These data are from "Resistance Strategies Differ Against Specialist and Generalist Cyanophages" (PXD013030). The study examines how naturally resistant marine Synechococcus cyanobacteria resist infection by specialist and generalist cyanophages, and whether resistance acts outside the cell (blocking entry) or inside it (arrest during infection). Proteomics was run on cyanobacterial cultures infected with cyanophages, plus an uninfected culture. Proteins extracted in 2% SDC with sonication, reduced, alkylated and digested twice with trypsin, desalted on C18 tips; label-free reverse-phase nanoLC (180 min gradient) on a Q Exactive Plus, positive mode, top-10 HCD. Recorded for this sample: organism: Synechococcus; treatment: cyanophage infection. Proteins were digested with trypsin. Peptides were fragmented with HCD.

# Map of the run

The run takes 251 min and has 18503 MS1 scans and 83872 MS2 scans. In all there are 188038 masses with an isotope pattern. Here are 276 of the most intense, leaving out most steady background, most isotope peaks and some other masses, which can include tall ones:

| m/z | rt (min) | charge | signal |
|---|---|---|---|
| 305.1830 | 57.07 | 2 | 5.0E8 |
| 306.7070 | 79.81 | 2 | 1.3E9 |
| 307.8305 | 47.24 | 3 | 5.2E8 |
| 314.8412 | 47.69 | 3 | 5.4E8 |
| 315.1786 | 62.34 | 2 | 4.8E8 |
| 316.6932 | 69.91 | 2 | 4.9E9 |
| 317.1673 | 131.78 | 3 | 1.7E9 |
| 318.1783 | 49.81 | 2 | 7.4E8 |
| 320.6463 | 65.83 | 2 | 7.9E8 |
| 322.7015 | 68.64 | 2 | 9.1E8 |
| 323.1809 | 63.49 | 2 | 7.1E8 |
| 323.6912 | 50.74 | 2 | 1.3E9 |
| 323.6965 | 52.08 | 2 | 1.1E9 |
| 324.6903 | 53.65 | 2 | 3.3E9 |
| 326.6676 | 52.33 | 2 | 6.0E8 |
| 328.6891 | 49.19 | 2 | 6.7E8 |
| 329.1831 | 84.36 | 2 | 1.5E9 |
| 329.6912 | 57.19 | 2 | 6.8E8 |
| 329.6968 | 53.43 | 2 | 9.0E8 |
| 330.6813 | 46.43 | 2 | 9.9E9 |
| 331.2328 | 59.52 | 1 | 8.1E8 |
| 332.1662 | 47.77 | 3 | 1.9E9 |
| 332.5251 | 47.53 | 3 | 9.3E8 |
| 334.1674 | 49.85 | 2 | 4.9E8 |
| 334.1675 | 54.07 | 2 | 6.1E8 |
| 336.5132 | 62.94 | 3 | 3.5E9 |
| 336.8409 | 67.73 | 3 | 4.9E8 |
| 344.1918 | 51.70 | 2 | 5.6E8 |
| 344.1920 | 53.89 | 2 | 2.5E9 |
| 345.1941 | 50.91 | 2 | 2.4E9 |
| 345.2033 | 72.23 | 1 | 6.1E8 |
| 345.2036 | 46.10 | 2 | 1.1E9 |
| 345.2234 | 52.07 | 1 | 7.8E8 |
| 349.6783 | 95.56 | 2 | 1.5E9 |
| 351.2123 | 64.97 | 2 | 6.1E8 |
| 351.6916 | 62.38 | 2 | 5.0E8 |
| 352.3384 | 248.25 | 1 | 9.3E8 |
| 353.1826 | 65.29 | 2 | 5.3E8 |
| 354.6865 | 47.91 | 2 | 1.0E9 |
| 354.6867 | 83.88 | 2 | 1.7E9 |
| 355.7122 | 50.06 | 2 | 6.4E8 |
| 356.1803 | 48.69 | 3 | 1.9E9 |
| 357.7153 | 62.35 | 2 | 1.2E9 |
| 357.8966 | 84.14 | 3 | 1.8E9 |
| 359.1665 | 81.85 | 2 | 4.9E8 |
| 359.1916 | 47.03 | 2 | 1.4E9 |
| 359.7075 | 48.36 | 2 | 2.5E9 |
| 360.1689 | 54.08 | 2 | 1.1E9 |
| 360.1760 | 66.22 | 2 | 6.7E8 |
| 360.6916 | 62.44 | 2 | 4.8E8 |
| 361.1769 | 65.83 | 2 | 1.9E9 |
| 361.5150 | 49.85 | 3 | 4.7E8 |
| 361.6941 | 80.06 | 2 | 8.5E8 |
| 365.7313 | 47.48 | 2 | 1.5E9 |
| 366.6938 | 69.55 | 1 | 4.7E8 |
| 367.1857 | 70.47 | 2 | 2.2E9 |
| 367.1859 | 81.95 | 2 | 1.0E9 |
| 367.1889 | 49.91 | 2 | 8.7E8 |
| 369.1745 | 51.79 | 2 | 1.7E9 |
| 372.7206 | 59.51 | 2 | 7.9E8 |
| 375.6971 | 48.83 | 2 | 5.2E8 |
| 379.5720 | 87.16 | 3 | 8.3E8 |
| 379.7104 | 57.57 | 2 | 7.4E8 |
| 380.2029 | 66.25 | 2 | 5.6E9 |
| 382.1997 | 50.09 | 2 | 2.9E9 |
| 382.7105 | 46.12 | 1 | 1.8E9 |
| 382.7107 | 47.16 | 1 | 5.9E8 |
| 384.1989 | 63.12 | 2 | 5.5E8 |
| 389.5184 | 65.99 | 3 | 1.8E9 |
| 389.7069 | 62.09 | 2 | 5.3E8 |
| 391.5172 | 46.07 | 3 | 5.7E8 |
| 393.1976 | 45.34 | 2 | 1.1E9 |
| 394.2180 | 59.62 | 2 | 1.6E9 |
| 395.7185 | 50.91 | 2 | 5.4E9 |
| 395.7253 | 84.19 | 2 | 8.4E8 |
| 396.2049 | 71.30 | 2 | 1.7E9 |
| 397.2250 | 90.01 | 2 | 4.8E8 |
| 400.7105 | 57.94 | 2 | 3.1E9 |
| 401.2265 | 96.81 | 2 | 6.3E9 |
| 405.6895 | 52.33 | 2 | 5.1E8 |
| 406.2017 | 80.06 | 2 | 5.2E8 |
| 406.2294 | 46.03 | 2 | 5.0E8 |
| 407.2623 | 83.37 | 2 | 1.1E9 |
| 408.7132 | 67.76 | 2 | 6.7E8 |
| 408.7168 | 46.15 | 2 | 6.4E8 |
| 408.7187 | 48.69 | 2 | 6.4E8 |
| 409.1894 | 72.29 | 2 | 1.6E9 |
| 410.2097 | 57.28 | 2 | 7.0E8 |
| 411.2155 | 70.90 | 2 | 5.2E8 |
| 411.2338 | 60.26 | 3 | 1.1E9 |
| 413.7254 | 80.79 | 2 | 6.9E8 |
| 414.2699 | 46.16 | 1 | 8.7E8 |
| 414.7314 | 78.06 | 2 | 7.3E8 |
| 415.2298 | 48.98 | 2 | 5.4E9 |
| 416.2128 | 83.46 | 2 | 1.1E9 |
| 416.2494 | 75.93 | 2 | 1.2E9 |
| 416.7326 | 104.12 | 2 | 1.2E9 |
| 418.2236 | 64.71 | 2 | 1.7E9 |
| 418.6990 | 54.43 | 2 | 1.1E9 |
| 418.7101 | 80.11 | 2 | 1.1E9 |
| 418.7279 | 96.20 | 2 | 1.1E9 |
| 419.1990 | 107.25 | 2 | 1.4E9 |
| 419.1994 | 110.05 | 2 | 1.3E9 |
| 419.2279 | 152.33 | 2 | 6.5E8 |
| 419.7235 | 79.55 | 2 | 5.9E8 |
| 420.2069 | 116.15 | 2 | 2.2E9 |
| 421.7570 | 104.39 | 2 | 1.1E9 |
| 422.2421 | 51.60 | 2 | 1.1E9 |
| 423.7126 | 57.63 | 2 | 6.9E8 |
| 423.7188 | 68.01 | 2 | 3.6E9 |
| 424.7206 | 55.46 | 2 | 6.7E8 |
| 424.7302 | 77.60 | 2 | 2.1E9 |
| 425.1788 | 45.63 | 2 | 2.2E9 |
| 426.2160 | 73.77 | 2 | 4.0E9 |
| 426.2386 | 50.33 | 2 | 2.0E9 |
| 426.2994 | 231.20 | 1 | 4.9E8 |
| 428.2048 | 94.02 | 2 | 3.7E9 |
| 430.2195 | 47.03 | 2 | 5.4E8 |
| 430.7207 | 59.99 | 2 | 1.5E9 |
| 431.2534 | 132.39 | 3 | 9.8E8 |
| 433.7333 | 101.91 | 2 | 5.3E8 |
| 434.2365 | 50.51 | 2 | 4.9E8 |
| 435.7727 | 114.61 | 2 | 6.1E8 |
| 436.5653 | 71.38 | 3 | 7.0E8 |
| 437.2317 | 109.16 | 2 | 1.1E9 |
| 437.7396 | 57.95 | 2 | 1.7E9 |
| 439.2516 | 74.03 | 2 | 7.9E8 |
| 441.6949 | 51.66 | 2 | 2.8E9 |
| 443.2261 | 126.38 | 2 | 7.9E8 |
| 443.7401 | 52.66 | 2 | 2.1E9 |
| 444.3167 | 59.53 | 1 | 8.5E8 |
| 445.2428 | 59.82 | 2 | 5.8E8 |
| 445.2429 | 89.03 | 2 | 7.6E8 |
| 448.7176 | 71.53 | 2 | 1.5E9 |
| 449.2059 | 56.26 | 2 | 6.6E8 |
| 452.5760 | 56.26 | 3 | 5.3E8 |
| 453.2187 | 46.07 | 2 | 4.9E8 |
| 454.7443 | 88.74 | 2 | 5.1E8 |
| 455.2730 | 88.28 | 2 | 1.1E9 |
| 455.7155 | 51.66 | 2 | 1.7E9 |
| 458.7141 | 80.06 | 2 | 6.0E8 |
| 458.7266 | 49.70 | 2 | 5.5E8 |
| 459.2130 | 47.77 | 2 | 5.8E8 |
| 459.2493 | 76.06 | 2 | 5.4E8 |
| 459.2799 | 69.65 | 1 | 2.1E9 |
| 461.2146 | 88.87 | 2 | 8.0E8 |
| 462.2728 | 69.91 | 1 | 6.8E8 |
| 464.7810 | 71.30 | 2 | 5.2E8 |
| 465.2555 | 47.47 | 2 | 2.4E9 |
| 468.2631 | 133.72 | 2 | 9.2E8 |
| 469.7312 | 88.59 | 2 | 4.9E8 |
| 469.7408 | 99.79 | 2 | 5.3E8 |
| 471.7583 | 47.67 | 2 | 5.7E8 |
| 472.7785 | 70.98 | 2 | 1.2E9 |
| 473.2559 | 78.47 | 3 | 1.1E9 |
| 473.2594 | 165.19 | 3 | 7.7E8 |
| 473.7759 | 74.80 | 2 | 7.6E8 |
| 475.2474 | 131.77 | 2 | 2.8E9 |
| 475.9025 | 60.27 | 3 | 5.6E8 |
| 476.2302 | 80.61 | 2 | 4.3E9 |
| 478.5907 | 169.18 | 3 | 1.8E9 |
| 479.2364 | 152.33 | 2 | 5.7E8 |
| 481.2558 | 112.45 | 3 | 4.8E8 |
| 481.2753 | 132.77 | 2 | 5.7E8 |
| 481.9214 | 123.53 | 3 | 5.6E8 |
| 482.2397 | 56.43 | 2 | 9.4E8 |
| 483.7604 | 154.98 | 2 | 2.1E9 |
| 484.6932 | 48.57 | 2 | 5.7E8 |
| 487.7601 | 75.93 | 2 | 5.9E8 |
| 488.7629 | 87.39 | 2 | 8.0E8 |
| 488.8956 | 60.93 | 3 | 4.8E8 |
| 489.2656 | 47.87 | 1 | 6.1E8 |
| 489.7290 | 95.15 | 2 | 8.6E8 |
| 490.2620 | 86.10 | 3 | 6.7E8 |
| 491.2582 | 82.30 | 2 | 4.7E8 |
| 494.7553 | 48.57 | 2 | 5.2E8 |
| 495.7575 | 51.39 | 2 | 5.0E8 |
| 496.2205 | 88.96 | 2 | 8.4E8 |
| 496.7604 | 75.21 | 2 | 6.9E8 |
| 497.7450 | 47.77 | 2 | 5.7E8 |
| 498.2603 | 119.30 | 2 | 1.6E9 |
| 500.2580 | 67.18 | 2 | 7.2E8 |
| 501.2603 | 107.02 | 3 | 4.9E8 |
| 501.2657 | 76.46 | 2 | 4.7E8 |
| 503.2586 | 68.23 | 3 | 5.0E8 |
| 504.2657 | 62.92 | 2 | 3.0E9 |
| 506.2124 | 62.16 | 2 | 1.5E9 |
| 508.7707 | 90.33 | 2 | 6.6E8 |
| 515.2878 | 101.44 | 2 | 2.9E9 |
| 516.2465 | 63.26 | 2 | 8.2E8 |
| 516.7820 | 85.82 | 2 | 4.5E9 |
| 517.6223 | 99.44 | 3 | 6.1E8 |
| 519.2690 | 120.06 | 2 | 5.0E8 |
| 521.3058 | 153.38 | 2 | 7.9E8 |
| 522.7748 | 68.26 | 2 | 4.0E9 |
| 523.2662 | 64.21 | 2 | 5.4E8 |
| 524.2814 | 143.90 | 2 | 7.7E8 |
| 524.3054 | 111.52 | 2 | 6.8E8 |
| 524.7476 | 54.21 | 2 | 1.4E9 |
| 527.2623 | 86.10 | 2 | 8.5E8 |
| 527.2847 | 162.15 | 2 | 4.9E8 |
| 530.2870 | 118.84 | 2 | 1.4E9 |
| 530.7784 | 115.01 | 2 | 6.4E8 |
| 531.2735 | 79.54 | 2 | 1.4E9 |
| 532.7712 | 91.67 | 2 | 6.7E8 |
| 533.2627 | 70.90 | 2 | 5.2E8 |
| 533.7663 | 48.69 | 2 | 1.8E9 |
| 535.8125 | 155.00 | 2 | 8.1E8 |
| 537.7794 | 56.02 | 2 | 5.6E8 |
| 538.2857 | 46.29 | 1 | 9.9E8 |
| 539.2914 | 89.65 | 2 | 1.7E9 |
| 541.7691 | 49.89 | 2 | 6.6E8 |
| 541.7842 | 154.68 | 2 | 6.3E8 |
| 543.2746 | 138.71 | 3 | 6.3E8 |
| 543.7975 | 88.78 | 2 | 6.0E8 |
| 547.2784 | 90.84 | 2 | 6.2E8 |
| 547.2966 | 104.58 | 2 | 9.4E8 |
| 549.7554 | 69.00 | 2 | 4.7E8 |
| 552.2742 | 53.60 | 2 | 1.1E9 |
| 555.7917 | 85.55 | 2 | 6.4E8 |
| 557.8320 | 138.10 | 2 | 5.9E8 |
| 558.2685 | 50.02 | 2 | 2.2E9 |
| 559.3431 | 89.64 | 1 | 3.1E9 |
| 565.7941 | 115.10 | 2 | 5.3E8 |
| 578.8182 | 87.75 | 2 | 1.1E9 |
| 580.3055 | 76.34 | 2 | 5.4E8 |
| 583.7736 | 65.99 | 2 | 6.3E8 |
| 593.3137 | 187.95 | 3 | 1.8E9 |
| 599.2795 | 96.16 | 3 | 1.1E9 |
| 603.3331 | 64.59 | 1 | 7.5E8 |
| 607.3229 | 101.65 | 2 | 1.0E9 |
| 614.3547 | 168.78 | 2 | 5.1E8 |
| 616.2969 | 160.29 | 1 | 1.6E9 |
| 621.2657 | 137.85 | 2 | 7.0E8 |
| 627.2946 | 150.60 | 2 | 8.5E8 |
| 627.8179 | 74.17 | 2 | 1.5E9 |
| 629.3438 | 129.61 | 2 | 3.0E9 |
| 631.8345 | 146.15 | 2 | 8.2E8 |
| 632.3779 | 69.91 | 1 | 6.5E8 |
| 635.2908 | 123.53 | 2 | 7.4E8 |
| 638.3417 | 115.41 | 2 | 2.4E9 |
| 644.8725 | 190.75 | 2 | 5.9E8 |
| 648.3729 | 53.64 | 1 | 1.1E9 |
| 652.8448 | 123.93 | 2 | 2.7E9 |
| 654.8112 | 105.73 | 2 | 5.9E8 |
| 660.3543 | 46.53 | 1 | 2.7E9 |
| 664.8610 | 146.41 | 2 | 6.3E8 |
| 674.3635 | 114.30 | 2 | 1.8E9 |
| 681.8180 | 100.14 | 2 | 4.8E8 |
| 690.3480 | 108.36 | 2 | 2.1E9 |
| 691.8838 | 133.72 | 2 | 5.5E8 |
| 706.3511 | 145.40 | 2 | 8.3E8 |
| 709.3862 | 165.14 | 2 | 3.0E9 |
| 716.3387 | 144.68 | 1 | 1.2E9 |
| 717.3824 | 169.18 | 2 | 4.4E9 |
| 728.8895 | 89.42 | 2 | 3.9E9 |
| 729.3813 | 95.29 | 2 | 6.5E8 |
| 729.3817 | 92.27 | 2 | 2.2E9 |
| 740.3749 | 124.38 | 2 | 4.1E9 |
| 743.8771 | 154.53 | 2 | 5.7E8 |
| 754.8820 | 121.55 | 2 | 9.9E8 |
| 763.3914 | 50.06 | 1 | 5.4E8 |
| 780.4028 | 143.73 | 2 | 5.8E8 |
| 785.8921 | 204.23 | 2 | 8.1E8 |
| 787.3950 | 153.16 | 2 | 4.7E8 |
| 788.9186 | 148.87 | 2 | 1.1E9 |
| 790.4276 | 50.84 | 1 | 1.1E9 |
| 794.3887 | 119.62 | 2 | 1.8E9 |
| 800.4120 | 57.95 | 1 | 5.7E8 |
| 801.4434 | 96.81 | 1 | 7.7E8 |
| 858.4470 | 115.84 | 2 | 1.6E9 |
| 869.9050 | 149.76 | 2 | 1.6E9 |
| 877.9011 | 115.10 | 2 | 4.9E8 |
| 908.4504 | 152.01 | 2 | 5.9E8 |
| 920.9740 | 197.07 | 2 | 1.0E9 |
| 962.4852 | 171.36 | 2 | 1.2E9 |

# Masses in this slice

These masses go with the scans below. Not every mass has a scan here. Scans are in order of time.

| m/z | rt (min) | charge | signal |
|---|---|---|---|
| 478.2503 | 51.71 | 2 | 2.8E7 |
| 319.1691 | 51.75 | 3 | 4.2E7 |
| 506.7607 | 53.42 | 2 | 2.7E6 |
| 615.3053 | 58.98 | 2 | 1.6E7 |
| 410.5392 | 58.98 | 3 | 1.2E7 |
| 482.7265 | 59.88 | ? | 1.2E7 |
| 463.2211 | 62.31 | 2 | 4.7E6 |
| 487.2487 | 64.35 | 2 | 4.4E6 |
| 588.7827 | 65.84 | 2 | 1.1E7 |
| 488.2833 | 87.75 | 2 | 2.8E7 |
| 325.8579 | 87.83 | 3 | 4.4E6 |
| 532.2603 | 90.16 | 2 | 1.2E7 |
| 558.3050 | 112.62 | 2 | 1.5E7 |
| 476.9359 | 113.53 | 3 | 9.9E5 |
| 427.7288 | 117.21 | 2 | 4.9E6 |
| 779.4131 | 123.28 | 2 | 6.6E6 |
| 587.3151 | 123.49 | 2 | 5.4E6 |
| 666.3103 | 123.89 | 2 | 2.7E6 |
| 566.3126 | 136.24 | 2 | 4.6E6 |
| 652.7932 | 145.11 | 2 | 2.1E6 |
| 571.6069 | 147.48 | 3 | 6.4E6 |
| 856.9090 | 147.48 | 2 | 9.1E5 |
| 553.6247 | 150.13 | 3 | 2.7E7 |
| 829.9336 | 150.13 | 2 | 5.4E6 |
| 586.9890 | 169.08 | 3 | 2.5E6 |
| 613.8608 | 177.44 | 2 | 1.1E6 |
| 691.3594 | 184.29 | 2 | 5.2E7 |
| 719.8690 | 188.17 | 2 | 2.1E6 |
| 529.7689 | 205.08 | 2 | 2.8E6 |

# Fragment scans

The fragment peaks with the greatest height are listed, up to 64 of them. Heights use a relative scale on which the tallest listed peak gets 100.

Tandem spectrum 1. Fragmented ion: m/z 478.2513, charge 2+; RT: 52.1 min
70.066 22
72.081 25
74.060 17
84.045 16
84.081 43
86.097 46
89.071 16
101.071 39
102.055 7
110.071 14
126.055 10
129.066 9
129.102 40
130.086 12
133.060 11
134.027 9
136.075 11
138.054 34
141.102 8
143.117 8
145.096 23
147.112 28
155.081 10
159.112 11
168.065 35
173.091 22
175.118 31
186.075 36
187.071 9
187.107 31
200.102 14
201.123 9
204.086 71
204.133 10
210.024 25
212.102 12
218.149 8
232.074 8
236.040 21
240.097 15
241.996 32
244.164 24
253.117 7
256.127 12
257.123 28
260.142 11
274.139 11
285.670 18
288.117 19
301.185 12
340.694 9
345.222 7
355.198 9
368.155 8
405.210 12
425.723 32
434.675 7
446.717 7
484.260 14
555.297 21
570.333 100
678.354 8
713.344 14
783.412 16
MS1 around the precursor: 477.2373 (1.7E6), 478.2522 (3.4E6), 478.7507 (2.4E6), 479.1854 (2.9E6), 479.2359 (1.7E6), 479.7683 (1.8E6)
Fragment ions: 74.060 = a1, 86.097 = L/I immonium, 110.071 = H immonium, 145.096 = a2, 155.081 = b2-H2O, 173.091 = b2, 175.118 = y1, 288.117 = b3, 484.260 = y4, 555.297 = y5, 783.412 = y7
Best candidate: TADLAAHTR (99%)

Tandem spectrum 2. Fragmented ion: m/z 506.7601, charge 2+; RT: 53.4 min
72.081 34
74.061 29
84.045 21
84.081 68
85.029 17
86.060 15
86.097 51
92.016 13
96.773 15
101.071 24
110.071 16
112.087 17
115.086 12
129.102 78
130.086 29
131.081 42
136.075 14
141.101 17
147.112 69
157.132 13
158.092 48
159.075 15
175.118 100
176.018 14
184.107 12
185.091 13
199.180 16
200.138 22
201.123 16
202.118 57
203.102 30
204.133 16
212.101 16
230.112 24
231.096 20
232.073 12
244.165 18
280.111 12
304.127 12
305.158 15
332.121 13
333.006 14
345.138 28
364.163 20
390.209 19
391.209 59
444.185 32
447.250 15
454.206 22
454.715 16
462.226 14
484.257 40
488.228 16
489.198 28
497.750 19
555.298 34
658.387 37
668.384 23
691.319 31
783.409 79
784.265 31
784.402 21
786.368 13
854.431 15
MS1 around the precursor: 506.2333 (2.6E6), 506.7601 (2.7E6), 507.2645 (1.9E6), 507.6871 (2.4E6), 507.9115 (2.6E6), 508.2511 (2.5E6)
Relative to scan 1, the neutral mass is about 57.02 Da heavier. Recurring here: scan 1's y1, y4, y5 and y7. Moved by the same mass: scan 1's b2 to 230.112, b3 to 345.138.
Fragment ions: 74.061 = T immonium, 86.097 = L/I immonium, 110.071 = H immonium, 112.087 = R-NH3 immonium, 131.081 = a1, 158.092 = y1-NH3, 159.075 = b1, 175.118 = y1, 202.118 = a2, 212.101 = b2-H2O, 230.112 = b2, 345.138 = b3, 484.257 = y4, 497.750 = parent-H2O^2+, 555.298 = y5, 668.384 = y6, 783.409 = y7, 854.431 = y8
Best candidate: (cam)-TADLAAHTR (85%)

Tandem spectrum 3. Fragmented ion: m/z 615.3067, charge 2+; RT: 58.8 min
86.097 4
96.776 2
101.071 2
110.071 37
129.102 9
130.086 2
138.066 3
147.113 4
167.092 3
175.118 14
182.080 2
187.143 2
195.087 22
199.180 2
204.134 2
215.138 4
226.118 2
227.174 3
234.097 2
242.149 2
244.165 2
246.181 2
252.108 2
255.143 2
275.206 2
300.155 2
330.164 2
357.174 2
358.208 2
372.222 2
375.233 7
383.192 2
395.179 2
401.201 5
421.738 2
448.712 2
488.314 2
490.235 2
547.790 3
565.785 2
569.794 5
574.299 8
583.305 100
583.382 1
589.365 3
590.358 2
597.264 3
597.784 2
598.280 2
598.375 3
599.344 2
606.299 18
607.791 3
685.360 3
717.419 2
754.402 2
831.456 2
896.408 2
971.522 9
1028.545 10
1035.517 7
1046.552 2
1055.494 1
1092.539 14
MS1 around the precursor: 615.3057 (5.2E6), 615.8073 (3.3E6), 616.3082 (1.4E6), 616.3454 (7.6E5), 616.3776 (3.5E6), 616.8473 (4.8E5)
Fragment ions: 86.097 = L/I immonium, 101.071 = Q immonium, 110.071 = H immonium, 167.092 = a2, 175.118 = y1, 195.087 = b2, 234.097 = b3-H2O, 252.108 = b3, 358.208 = y3-NH3, 375.233 = y3, 488.314 = y4, 583.305 = parent-CH4SO^2+, 589.365 = y5, 606.299 = parent-H2O^2+, 717.419 = y6, 831.456 = y7, 971.522 = y9-CH4SO, 1028.545 = y10-CH4SO, 1035.517 = y9, 1055.494 = b10, 1092.539 = y10
Best candidate: HGGM(ox)NQTITVR (99%)

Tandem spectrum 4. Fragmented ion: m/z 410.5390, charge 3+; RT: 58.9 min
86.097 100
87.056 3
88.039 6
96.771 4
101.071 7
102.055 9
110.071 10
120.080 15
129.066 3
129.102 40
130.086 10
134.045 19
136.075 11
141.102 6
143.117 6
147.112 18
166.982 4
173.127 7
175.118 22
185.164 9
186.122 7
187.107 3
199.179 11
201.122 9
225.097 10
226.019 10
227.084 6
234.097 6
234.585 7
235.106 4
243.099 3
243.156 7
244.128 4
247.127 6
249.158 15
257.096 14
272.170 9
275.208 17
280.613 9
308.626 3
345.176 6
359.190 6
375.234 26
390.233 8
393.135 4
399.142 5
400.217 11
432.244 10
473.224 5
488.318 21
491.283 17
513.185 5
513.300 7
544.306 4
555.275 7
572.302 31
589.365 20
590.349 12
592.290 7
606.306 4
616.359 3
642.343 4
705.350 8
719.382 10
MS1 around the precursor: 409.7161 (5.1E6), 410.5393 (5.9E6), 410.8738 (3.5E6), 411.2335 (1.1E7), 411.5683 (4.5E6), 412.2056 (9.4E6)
Same neutral mass as scan 3, at another charge and at about the same time. Shared peaks include scan 3's y1, y3, y4 and y5.
Fragment ions: 86.097 = L/I immonium, 87.056 = N immonium, 101.071 = Q immonium, 110.071 = H immonium, 175.118 = y1, 234.097 = b3-H2O, 257.096 = b5^2+, 375.234 = y3, 399.142 = b4, 488.318 = y4, 513.185 = b5, 589.365 = y5
Best candidate: HGGM(ox)NQTITVR (99%)

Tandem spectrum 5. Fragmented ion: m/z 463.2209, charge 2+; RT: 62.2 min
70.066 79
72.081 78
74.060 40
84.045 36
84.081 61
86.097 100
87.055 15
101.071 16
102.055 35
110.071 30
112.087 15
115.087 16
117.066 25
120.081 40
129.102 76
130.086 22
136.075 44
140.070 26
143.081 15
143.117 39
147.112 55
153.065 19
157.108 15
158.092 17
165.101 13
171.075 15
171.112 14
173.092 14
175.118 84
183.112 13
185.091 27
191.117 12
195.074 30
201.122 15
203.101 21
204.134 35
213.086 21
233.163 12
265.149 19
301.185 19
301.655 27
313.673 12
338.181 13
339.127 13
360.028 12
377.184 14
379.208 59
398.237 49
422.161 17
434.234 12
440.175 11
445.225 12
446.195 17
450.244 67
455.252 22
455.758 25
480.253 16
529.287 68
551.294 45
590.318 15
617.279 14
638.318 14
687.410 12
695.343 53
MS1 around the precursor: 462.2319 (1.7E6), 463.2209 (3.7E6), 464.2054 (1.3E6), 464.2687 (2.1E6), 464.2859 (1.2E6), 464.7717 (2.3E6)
Fragment ions: 74.060 = T immonium, 84.045 = E-H2O immonium, 102.055 = a1, 112.087 = R-NH3 immonium, 120.081 = F immonium, 157.108 = y1-H2O, 158.092 = y1-NH3, 175.118 = y1, 203.101 = a2, 213.086 = b2-H2O, 379.208 = y3, 450.244 = y4, 551.294 = y5, 638.318 = y6, 695.343 = y7
Best candidate: ETGSTAGFR (99%)

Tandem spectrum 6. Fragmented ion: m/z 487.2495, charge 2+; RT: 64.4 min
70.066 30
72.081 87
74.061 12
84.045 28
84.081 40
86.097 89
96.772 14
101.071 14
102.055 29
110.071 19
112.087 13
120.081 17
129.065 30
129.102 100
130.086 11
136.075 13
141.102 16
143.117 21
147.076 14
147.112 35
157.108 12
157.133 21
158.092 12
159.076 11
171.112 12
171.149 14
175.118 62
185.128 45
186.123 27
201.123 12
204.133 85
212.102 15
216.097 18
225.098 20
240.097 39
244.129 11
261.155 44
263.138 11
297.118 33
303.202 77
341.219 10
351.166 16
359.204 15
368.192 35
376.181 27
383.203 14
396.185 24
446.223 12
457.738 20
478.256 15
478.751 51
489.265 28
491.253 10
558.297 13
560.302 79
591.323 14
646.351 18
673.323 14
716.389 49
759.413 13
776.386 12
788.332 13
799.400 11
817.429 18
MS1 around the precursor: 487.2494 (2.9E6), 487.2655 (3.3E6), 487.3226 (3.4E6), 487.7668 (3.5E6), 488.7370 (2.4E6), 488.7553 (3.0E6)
Fragment ions: 72.081 = V immonium, 84.045 = E-H2O immonium, 84.081 = K-NH3 immonium, 86.097 = L/I immonium, 101.071 = Q immonium, 102.055 = a1, 129.102 = y1-H2O, 130.086 = y1-NH3, 147.112 = y1, 240.097 = b2-H2O, 244.129 = y2-NH3, 261.155 = y2, 297.118 = b3-H2O, 341.219 = int(GVAL), 376.181 = y3, 396.185 = b4-H2O, 489.265 = y4, 560.302 = y5, 716.389 = y7
Best candidate: EQGVALDNK (99%)

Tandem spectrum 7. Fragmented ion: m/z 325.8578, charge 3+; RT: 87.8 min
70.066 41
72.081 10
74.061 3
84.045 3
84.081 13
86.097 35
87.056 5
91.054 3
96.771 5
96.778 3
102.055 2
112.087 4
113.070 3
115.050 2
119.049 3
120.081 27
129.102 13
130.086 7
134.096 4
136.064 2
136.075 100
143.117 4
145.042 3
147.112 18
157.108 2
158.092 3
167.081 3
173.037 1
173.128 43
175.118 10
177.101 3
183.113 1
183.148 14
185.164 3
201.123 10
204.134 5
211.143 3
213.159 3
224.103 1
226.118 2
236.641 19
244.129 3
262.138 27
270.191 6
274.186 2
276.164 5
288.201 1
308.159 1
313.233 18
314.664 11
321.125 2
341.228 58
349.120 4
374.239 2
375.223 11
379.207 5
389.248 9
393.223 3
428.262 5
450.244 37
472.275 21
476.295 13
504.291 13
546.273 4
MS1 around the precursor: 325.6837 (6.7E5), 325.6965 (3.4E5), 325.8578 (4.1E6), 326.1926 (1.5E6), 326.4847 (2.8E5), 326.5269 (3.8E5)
Fragment ions: 70.066 = P immonium, 74.061 = y1^2+, 84.081 = K-NH3 immonium, 86.097 = L/I immonium, 112.087 = R-NH3 immonium, 129.102 = y1-H2O, 130.086 = y1-NH3, 136.075 = Y immonium, 147.112 = y1, 183.148 = int(PI-CO), 211.143 = int(PI), 236.641 = y4^2+, 244.129 = y2-H2O, 262.138 = y2, 270.191 = b2, 313.233 = a3, 341.228 = b3, 375.223 = y3, 472.275 = y4, 476.295 = a4, 504.291 = b4
Best candidate: RLAYPIDK (99%)

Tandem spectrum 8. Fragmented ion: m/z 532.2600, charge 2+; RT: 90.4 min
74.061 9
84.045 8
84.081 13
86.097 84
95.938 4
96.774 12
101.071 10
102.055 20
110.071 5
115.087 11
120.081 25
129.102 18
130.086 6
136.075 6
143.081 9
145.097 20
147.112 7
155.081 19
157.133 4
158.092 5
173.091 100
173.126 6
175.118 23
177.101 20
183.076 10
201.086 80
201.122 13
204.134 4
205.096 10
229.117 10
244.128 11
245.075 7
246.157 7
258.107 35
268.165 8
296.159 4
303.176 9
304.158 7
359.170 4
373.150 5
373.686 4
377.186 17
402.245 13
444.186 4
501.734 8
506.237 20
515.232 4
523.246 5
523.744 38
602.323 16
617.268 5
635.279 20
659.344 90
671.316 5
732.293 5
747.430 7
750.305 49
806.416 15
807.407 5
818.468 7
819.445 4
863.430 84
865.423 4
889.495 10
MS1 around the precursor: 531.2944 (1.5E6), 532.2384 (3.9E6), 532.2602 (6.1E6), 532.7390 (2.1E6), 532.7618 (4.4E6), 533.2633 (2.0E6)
Fragment ions: 84.045 = E-H2O immonium, 101.071 = Q immonium, 102.055 = E immonium, 120.081 = F immonium, 158.092 = y1-NH3, 173.091 = a2, 175.118 = y1, 177.101 = int(GF-CO), 183.076 = b2-H2O, 201.086 = b2, 201.122 = int(EV-CO), 205.096 = int(GF), 229.117 = int(EV), 258.107 = b3, 303.176 = y2, 402.245 = y3, 444.186 = b5-H2O, 523.744 = parent-NH3^2+, 602.323 = y5, 659.344 = y6, 806.416 = y7, 863.430 = y8
Best candidate: AEGFGAEVQR (99%)

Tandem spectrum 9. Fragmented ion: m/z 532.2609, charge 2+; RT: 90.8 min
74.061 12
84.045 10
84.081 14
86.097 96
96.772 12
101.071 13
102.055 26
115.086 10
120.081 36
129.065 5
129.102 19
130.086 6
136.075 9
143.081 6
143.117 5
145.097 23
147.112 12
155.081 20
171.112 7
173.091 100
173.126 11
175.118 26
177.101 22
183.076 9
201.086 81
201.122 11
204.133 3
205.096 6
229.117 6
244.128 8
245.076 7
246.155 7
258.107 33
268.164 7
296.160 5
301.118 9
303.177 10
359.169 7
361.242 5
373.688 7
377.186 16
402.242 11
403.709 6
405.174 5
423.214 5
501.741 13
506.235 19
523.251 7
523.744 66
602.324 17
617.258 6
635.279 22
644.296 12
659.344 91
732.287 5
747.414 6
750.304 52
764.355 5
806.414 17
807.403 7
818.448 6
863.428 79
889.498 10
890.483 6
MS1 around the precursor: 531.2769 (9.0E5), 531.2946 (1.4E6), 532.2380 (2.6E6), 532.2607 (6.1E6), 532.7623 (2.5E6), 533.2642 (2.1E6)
Same precursor as scan 8 and at about the same time. The peaks in common include scan 8's b3, y1, y2, y3, y5, y6, y7 and y8.
Fragment ions: 84.045 = E-H2O immonium, 101.071 = Q immonium, 102.055 = E immonium, 120.081 = F immonium, 129.065 = int(GA), 173.091 = a2, 175.118 = y1, 177.101 = int(GF-CO), 183.076 = b2-H2O, 201.086 = b2, 201.122 = int(EV-CO), 205.096 = int(GF), 229.117 = int(EV), 258.107 = b3, 303.177 = y2, 402.242 = y3, 403.709 = y7^2+, 405.174 = b4, 423.214 = y8-H2O^2+, 523.251 = parent-H2O^2+, 523.744 = parent-NH3^2+, 602.324 = y5, 659.344 = y6, 806.414 = y7, 863.428 = y8
Best candidate: AEGFGAEVQR (99%)

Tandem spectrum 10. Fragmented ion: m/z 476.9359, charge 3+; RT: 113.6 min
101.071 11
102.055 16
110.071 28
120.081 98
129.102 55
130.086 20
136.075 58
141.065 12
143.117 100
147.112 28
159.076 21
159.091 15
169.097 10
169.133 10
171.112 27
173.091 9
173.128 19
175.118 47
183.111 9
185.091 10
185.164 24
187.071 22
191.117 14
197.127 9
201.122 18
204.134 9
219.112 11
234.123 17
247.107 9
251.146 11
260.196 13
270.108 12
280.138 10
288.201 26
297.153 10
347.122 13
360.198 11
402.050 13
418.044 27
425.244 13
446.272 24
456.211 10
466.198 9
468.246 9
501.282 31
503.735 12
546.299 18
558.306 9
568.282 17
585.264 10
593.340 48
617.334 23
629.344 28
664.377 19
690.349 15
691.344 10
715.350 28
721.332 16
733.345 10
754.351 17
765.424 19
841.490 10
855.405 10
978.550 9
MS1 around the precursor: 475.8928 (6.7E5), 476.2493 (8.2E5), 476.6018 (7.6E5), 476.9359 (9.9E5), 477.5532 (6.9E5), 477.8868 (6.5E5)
Fragment ions: 110.071 = H immonium, 129.102 = y1-H2O, 130.086 = y1-NH3, 143.117 = a2, 147.112 = y1, 159.091 = W immonium, 171.112 = b2, 251.146 = y4^2+, 280.138 = int(AAH), 501.282 = y4, 558.306 = y10^2+, 629.344 = y12^2+, 841.490 = y8, 978.550 = y9
Best candidate: GIAAHHAGVLPAWK with an M+1 precursor (99%)

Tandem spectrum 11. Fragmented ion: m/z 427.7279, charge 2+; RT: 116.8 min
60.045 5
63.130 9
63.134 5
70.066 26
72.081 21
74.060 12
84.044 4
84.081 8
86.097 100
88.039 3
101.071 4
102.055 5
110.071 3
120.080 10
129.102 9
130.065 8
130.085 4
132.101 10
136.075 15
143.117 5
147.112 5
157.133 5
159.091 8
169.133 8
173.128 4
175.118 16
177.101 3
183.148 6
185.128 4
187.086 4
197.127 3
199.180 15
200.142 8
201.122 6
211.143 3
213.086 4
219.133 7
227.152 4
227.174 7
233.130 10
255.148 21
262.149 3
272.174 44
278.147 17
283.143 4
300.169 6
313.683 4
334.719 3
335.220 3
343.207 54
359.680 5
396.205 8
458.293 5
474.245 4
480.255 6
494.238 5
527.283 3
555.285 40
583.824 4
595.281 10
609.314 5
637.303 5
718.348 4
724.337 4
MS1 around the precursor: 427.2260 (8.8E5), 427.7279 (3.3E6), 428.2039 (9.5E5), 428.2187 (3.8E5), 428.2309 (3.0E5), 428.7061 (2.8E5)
Fragment ions: 70.066 = P immonium, 86.097 = L/I immonium, 88.039 = D immonium, 159.091 = W immonium, 175.118 = y1, 183.148 = int(LP-CO), 211.143 = int(LP), 213.086 = int(PD), 272.174 = a2, 278.147 = y5^2+, 300.169 = b2, 343.207 = y3, 494.238 = b4-H2O, 555.285 = y5
Best candidate: WLPDPAR (95%)

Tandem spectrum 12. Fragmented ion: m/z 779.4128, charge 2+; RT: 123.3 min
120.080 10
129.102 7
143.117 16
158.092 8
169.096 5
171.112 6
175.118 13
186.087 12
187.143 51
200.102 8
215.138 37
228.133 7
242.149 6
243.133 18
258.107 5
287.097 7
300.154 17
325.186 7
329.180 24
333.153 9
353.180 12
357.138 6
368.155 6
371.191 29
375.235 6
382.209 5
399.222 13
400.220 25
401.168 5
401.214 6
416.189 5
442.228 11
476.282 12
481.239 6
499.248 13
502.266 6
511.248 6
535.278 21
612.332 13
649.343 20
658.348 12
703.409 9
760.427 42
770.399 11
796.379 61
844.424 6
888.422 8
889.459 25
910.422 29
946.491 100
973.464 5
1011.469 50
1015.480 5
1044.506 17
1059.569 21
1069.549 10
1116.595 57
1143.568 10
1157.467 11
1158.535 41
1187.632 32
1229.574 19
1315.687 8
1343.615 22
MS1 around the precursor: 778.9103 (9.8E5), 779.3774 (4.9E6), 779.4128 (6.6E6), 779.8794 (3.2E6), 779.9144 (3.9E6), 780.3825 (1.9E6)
Fragment ions: 143.117 = int(GL-CO), 158.092 = y1-NH3, 171.112 = int(GL), 175.118 = y1, 200.102 = int(QA), 215.138 = a2, 228.133 = int(GLG), 242.149 = int(AGL), 243.133 = b2, 258.107 = int(EQ), 300.154 = int(LGE), 329.180 = int(GGIT), 353.180 = b3-H2O, 371.191 = b3, 375.235 = y3, 442.228 = b4, 476.282 = y4, 481.239 = b5-H2O, 499.248 = b5, 612.332 = b6, 649.343 = y14-H2O^2+, 658.348 = y14^2+, 703.409 = y7, 760.427 = y8, 770.399 = parent-H2O^2+, 946.491 = y10, 1059.569 = y11, 1116.595 = y12, 1187.632 = y13, 1315.687 = y14
Best candidate: LEQAGLGEGGGITTVR (99%)

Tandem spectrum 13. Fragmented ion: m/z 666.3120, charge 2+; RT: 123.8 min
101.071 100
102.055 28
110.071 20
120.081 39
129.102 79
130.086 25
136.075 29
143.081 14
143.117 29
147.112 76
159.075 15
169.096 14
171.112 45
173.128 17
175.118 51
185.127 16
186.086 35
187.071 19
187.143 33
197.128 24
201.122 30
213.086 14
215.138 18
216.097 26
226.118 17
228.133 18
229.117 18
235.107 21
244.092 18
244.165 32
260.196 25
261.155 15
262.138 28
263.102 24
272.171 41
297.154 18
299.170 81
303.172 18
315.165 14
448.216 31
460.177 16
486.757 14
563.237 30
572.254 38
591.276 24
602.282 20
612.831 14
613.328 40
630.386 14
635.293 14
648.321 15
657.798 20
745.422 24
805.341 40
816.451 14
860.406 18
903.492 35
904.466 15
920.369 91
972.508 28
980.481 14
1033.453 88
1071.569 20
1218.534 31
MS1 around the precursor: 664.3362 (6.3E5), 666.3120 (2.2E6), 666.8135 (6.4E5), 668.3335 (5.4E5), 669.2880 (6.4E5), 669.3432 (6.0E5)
Fragment ions: 101.071 = Q immonium, 129.102 = y1-H2O, 130.086 = y1-NH3, 143.117 = a2, 147.112 = y1, 171.112 = b2, 262.138 = y2, 299.170 = b3, 448.216 = y3, 563.237 = y4, 572.254 = y9-H2O^2+, 657.798 = parent-NH3^2+, 805.341 = y6, 920.369 = y7, 1033.453 = y8, 1218.534 = y10
Best candidate: LGQLDNQDWDK (99%)

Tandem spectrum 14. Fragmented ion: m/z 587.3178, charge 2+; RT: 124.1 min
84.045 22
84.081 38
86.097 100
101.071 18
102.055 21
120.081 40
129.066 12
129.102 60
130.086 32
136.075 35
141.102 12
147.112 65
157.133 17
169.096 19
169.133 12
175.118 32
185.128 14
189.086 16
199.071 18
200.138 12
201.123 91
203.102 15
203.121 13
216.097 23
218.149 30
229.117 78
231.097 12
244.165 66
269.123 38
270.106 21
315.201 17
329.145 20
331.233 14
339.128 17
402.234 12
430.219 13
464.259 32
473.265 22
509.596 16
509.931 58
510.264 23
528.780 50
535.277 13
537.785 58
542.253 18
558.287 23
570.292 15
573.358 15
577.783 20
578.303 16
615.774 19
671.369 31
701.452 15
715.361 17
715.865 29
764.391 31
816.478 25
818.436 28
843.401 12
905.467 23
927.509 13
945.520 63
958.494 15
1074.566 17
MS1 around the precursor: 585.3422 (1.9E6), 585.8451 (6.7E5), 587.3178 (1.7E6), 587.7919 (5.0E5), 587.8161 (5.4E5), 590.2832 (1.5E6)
Fragment ions: 84.045 = E-H2O immonium, 84.081 = K-NH3 immonium, 86.097 = L/I immonium, 102.055 = E immonium, 129.102 = y1-H2O, 130.086 = y1-NH3, 147.112 = y1, 157.133 = int(LA-CO), 185.128 = int(LA), 200.138 = y2-H2O, 201.123 = a2, 218.149 = y2, 229.117 = b2, 331.233 = y3, 464.259 = y8-H2O^2+, 473.265 = y8^2+, 528.780 = y9-H2O^2+, 537.785 = y9^2+, 573.358 = y5, 701.452 = y6, 816.478 = y7, 843.401 = b7, 927.509 = y8-H2O, 945.520 = y8, 1074.566 = y9
Best candidate: VEEDKLELAK (99%)

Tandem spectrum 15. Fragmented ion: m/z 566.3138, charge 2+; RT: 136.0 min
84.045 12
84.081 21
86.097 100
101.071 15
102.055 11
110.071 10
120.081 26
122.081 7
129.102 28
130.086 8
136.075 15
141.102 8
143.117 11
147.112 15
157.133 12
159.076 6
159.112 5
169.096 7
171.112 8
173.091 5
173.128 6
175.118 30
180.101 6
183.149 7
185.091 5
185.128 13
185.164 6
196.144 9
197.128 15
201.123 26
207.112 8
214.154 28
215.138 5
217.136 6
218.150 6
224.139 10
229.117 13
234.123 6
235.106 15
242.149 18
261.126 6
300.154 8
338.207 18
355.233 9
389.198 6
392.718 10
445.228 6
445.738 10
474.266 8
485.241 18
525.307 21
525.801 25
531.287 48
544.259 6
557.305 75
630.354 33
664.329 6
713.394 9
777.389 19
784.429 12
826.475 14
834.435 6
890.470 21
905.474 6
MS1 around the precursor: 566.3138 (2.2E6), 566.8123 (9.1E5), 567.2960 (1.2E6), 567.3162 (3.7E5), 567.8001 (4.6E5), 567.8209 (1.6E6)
Fragment ions: 84.045 = E-H2O immonium, 86.097 = L/I immonium, 101.071 = a1, 102.055 = E immonium, 143.117 = int(GI-CO), 171.112 = int(GI), 175.118 = y1, 214.154 = a2, 224.139 = b2-H2O, 242.149 = b2, 261.126 = int(LM(ox)), 300.154 = int(GIE), 338.207 = b3-NH3, 355.233 = b3, 389.198 = y7^2+, 445.738 = y8^2+, 474.266 = y4, 485.241 = b4-NH3, 531.287 = y5, 557.305 = parent-H2O^2+, 630.354 = y6, 713.394 = y7-CH4SO, 777.389 = y7, 826.475 = y8-CH4SO, 890.470 = y8
Best candidate: QLLM(ox)VGGIER (99%)

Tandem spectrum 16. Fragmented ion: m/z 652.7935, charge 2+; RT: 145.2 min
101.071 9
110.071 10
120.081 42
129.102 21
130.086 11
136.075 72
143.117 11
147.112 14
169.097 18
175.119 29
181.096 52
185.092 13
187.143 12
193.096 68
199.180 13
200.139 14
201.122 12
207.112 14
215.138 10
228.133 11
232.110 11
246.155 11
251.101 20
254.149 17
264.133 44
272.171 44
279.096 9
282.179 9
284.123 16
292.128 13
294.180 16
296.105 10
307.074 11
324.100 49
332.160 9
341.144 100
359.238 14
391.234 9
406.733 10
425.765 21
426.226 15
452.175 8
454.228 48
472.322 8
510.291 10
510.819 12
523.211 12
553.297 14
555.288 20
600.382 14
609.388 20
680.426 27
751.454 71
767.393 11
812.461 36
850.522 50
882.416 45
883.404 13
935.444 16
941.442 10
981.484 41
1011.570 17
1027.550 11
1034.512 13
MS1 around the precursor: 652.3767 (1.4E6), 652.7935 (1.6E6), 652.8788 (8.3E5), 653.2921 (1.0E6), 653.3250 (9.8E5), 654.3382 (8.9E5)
Fragment ions: 120.081 = F immonium, 129.102 = y1-H2O, 130.086 = y1-NH3, 136.075 = Y immonium, 147.112 = y1, 294.180 = y2, 296.105 = a2, 324.100 = b2, 767.393 = y7, 882.416 = y8, 981.484 = y9
Best candidate: YC(cam)VN(deam)SASLDFK (98%)

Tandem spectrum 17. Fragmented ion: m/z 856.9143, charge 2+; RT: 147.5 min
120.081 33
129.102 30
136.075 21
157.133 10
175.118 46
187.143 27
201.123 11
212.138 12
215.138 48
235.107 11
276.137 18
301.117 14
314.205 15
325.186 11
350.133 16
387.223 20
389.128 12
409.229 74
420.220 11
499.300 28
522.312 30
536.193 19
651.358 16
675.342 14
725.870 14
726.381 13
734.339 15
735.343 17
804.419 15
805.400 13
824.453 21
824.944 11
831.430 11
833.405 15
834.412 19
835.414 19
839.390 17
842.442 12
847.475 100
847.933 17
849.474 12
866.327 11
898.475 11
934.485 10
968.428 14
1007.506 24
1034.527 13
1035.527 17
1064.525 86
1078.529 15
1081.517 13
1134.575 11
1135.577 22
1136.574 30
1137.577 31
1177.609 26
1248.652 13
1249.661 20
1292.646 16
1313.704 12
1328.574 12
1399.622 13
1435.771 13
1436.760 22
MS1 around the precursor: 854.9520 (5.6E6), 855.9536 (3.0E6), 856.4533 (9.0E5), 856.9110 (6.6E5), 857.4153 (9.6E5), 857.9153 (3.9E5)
Fragment ions: 120.081 = F immonium, 175.118 = y1, 235.107 = b2, 350.133 = b3, 389.128 = int(SDAD), 409.229 = y3, 522.312 = y4, 536.193 = b5, 651.358 = y5, 847.475 = y7, 866.327 = b8, 1007.506 = y8, 1064.525 = y9, 1177.609 = y10, 1292.646 = y11
Best candidate: FSDADLGC(cam)PVELPHR (90%)

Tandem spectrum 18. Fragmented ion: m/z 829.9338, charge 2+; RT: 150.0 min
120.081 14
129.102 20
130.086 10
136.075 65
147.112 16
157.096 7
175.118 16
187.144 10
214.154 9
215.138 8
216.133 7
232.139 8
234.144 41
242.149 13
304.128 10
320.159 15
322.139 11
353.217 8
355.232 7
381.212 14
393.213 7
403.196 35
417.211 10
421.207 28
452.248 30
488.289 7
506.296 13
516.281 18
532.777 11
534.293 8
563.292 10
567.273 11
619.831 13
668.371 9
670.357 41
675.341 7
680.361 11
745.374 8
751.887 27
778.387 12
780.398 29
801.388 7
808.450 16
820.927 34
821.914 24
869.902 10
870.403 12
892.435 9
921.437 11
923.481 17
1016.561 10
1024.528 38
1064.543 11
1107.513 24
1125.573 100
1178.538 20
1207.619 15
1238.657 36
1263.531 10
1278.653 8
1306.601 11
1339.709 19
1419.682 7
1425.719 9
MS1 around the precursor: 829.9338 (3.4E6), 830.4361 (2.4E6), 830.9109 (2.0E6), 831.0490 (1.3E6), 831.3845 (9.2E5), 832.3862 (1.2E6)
Fragment ions: 120.081 = F immonium, 129.102 = a2, 130.086 = y1-NH3, 136.075 = Y immonium, 147.112 = y1, 157.096 = b2, 187.144 = int(TI-CO), 215.138 = int(TI), 216.133 = y2-H2O, 234.144 = y2, 304.128 = int(GYT-H2O), 320.159 = b3, 322.139 = int(GYT), 381.212 = y3, 393.213 = a4, 403.196 = b4-H2O, 421.207 = b4, 452.248 = y4, 506.296 = a5, 516.281 = b5-H2O, 534.293 = b5, 563.292 = y10^2+, 567.273 = y5, 619.831 = y11^2+, 670.357 = y12^2+, 680.361 = y6, 751.887 = y13^2+, 780.398 = y14^2+, 808.450 = y7, 820.927 = parent-H2O^2+, 923.481 = y8, 1024.528 = y9, 1125.573 = y10, 1207.619 = b11, 1238.657 = y11, 1278.653 = b12, 1339.709 = y12, 1425.719 = b13
Best candidate: VGYTITTDKLDAFSK (99%)
Apparently also in the isolation window: QLLQAGELSYNPDGR (2+), giving 175.118 = y1, 232.139 = y2, 242.149 = b2, 355.232 = b3, 921.437 = y8, 1178.538 = y11, 1306.601 = y12, 1419.682 = y13

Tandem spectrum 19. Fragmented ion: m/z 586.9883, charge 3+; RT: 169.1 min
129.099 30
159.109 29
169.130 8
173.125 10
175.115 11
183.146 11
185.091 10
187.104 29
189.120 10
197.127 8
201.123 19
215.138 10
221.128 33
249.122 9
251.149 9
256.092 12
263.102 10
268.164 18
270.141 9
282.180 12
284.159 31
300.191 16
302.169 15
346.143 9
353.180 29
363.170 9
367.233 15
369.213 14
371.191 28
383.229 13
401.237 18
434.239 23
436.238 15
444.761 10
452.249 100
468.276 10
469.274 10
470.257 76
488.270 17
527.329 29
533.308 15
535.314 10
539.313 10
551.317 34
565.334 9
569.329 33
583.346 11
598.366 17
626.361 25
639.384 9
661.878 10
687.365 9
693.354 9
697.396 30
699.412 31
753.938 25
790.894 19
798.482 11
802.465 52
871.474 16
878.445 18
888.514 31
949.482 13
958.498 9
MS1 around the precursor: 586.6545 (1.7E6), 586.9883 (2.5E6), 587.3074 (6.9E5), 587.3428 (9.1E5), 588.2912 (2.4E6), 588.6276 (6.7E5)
Fragment ions: 187.104 = y3^2+, 436.238 = y7^2+, 687.365 = b6, 871.474 = y7, 958.498 = y8
Best candidate: TPELVFISPIC(cam)KPEK with an M+1 precursor (35%)

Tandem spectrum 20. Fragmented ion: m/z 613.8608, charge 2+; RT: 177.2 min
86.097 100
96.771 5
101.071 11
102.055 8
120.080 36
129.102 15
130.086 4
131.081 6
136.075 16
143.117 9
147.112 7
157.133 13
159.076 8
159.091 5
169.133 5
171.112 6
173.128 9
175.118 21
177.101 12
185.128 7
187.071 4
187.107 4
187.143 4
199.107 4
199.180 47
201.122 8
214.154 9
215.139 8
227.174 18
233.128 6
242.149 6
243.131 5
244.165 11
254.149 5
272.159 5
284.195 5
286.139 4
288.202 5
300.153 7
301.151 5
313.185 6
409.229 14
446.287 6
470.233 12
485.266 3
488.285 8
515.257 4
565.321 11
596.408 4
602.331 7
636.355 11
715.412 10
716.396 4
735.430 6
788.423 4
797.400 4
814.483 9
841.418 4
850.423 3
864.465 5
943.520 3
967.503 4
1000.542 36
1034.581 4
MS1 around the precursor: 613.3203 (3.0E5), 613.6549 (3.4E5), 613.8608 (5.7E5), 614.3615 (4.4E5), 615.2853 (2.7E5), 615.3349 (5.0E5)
Fragment ions: 86.097 = L/I immonium, 102.055 = E immonium, 120.080 = F immonium, 129.102 = y1-H2O, 130.086 = y1-NH3, 143.117 = int(LG-CO), 147.112 = y1, 159.076 = int(GE-CO), 171.112 = int(LG), 187.071 = int(GE), 199.180 = a2, 227.174 = b2, 244.165 = y2, 284.195 = b3, 286.139 = int(GEV), 300.153 = int(LGE), 488.285 = y4, 602.331 = y5, 715.412 = y6, 814.483 = y7, 943.520 = y8, 1000.542 = y9
Best candidate: LLGEVINPFPK (99%)

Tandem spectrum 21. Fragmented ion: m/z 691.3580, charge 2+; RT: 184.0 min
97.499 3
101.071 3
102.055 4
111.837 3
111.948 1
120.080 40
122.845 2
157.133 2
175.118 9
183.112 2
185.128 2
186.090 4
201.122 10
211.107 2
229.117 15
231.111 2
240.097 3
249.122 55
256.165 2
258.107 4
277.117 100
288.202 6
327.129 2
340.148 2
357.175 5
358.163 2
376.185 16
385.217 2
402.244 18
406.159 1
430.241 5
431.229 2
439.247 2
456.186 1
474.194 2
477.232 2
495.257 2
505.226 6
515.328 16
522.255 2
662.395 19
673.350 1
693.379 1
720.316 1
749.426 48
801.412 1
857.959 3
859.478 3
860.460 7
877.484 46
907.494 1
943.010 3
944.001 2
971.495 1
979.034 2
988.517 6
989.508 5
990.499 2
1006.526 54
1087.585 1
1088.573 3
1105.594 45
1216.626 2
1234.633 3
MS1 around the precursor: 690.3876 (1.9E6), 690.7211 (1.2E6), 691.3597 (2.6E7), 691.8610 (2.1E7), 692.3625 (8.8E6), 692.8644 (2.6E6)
Fragment ions: 101.071 = Q immonium, 102.055 = E immonium, 120.080 = F immonium, 175.118 = y1, 201.122 = int(EV-CO), 211.107 = int(EV-H2O), 229.117 = int(EV), 240.097 = int(EQ-H2O), 249.122 = a2, 258.107 = int(EQ), 277.117 = b2, 288.202 = y2, 357.175 = int(VEQ), 376.185 = b3, 385.217 = y3-NH3, 402.244 = y3, 430.241 = y7-H2O^2+, 439.247 = y7^2+, 477.232 = a4, 495.257 = y8-NH3^2+, 505.226 = b4, 515.328 = y4, 662.395 = y5, 720.316 = b6, 749.426 = y6, 859.478 = y7-H2O, 860.460 = y7-NH3, 877.484 = y7, 988.517 = y8-H2O, 989.508 = y8-NH3, 1006.526 = y8, 1087.585 = y9-H2O, 1088.573 = y9-NH3, 1105.594 = y9, 1216.626 = y10-H2O, 1234.633 = y10
Best candidate: FEVEQSFINLR (99%)

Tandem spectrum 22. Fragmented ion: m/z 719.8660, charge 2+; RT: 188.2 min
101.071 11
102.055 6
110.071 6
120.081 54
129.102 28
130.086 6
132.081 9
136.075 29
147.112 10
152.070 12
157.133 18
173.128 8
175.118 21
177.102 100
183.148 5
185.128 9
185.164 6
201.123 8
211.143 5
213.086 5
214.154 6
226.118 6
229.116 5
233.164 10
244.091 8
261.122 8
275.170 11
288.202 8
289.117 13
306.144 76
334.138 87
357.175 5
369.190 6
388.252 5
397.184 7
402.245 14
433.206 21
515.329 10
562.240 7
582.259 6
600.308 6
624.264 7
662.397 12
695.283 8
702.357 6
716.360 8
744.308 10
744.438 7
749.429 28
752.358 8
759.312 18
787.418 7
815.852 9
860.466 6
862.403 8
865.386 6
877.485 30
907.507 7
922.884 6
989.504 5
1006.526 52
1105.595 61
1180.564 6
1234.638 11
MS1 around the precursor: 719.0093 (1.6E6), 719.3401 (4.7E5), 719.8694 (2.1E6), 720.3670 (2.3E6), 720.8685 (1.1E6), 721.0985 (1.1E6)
Against scan 21, this peptide measures about 57.02 Da heavier. Shared peaks include that scan's y3, y4, y5, y6, y7, y8, y9 and y10. Moved by the same mass: scan 21's b2 to 334.138, b3 to 433.206.
Fragment ions: 101.071 = Q immonium, 102.055 = E immonium, 120.081 = F immonium, 175.118 = y1, 177.102 = a1, 201.123 = int(EV-CO), 229.116 = int(EV), 288.202 = y2, 306.144 = a2, 334.138 = b2, 357.175 = int(VEQ), 402.245 = y3, 433.206 = b3, 515.329 = y4, 662.397 = y5, 749.429 = y6, 860.466 = y7-NH3, 877.485 = y7, 989.504 = y8-NH3, 1006.526 = y8, 1105.595 = y9, 1234.638 = y10
Best candidate: (cam)-FEVEQSFINLR (85%)

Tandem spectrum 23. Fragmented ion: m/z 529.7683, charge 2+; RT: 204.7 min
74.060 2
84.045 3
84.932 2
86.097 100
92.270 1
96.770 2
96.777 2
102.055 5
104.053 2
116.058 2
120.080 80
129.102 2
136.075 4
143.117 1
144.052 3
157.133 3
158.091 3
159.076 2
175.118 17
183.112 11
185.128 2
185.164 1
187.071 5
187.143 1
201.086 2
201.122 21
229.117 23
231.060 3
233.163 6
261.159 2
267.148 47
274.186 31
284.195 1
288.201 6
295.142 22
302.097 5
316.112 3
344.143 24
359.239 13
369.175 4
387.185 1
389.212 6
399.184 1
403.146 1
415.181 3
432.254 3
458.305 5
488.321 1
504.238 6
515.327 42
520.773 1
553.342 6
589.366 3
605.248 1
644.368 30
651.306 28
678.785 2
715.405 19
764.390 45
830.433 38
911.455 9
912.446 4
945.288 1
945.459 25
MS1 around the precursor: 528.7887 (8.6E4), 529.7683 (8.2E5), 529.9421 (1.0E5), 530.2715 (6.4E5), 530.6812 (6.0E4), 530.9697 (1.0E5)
Fragment ions: 86.097 = L/I immonium, 120.080 = F immonium, 158.091 = y1-NH3, 175.118 = y1, 231.060 = int(DD), 233.163 = int(FL-CO), 261.159 = int(FL), 267.148 = a2, 274.186 = y2, 295.142 = b2, 389.212 = y3, 504.238 = y4, 651.306 = y5, 764.390 = y6, 911.455 = y7
Best candidate: FFLFDDVR (80%); else FFIFDDVR (15%)
Mass alone cannot separate the I and L versions.

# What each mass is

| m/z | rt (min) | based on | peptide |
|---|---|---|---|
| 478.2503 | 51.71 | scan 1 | TADLAAHTR |
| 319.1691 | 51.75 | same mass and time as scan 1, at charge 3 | TADLAAHTR |
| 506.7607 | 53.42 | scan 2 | (cam)-TADLAAHTR |
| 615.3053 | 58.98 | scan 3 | HGGM(ox)NQTITVR |
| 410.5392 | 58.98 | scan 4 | HGGM(ox)NQTITVR |
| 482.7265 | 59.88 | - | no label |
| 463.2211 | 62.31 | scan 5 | ETGSTAGFR |
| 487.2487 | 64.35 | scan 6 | EQGVALDNK |
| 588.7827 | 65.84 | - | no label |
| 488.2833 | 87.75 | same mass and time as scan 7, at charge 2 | RLAYPIDK |
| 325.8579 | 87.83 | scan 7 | RLAYPIDK |
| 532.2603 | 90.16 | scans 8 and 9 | AEGFGAEVQR |
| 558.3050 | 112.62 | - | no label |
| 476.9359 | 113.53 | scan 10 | GIAAHHAGVLPAWK with an M+1 precursor |
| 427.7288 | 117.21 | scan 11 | WLPDPAR |
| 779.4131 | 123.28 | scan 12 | LEQAGLGEGGGITTVR |
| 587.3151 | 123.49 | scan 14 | VEEDKLELAK |
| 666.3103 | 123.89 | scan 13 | LGQLDNQDWDK |
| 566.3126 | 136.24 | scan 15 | QLLM(ox)VGGIER |
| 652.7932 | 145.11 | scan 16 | YC(cam)VN(deam)SASLDFK |
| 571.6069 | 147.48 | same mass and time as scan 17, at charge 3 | FSDADLGC(cam)PVELPHR |
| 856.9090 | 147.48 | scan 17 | FSDADLGC(cam)PVELPHR |
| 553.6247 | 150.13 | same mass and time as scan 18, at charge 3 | VGYTITTDKLDAFSK |
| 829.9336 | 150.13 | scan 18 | VGYTITTDKLDAFSK |
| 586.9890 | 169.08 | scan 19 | TPELVFISPIC(cam)KPEK with an M+1 precursor (only a guess) |
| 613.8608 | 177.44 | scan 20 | LLGEVINPFPK |
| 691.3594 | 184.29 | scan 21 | FEVEQSFINLR |
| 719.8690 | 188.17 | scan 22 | (cam)-FEVEQSFINLR |
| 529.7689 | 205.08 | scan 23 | FFLFDDVR (I or L uncertain) |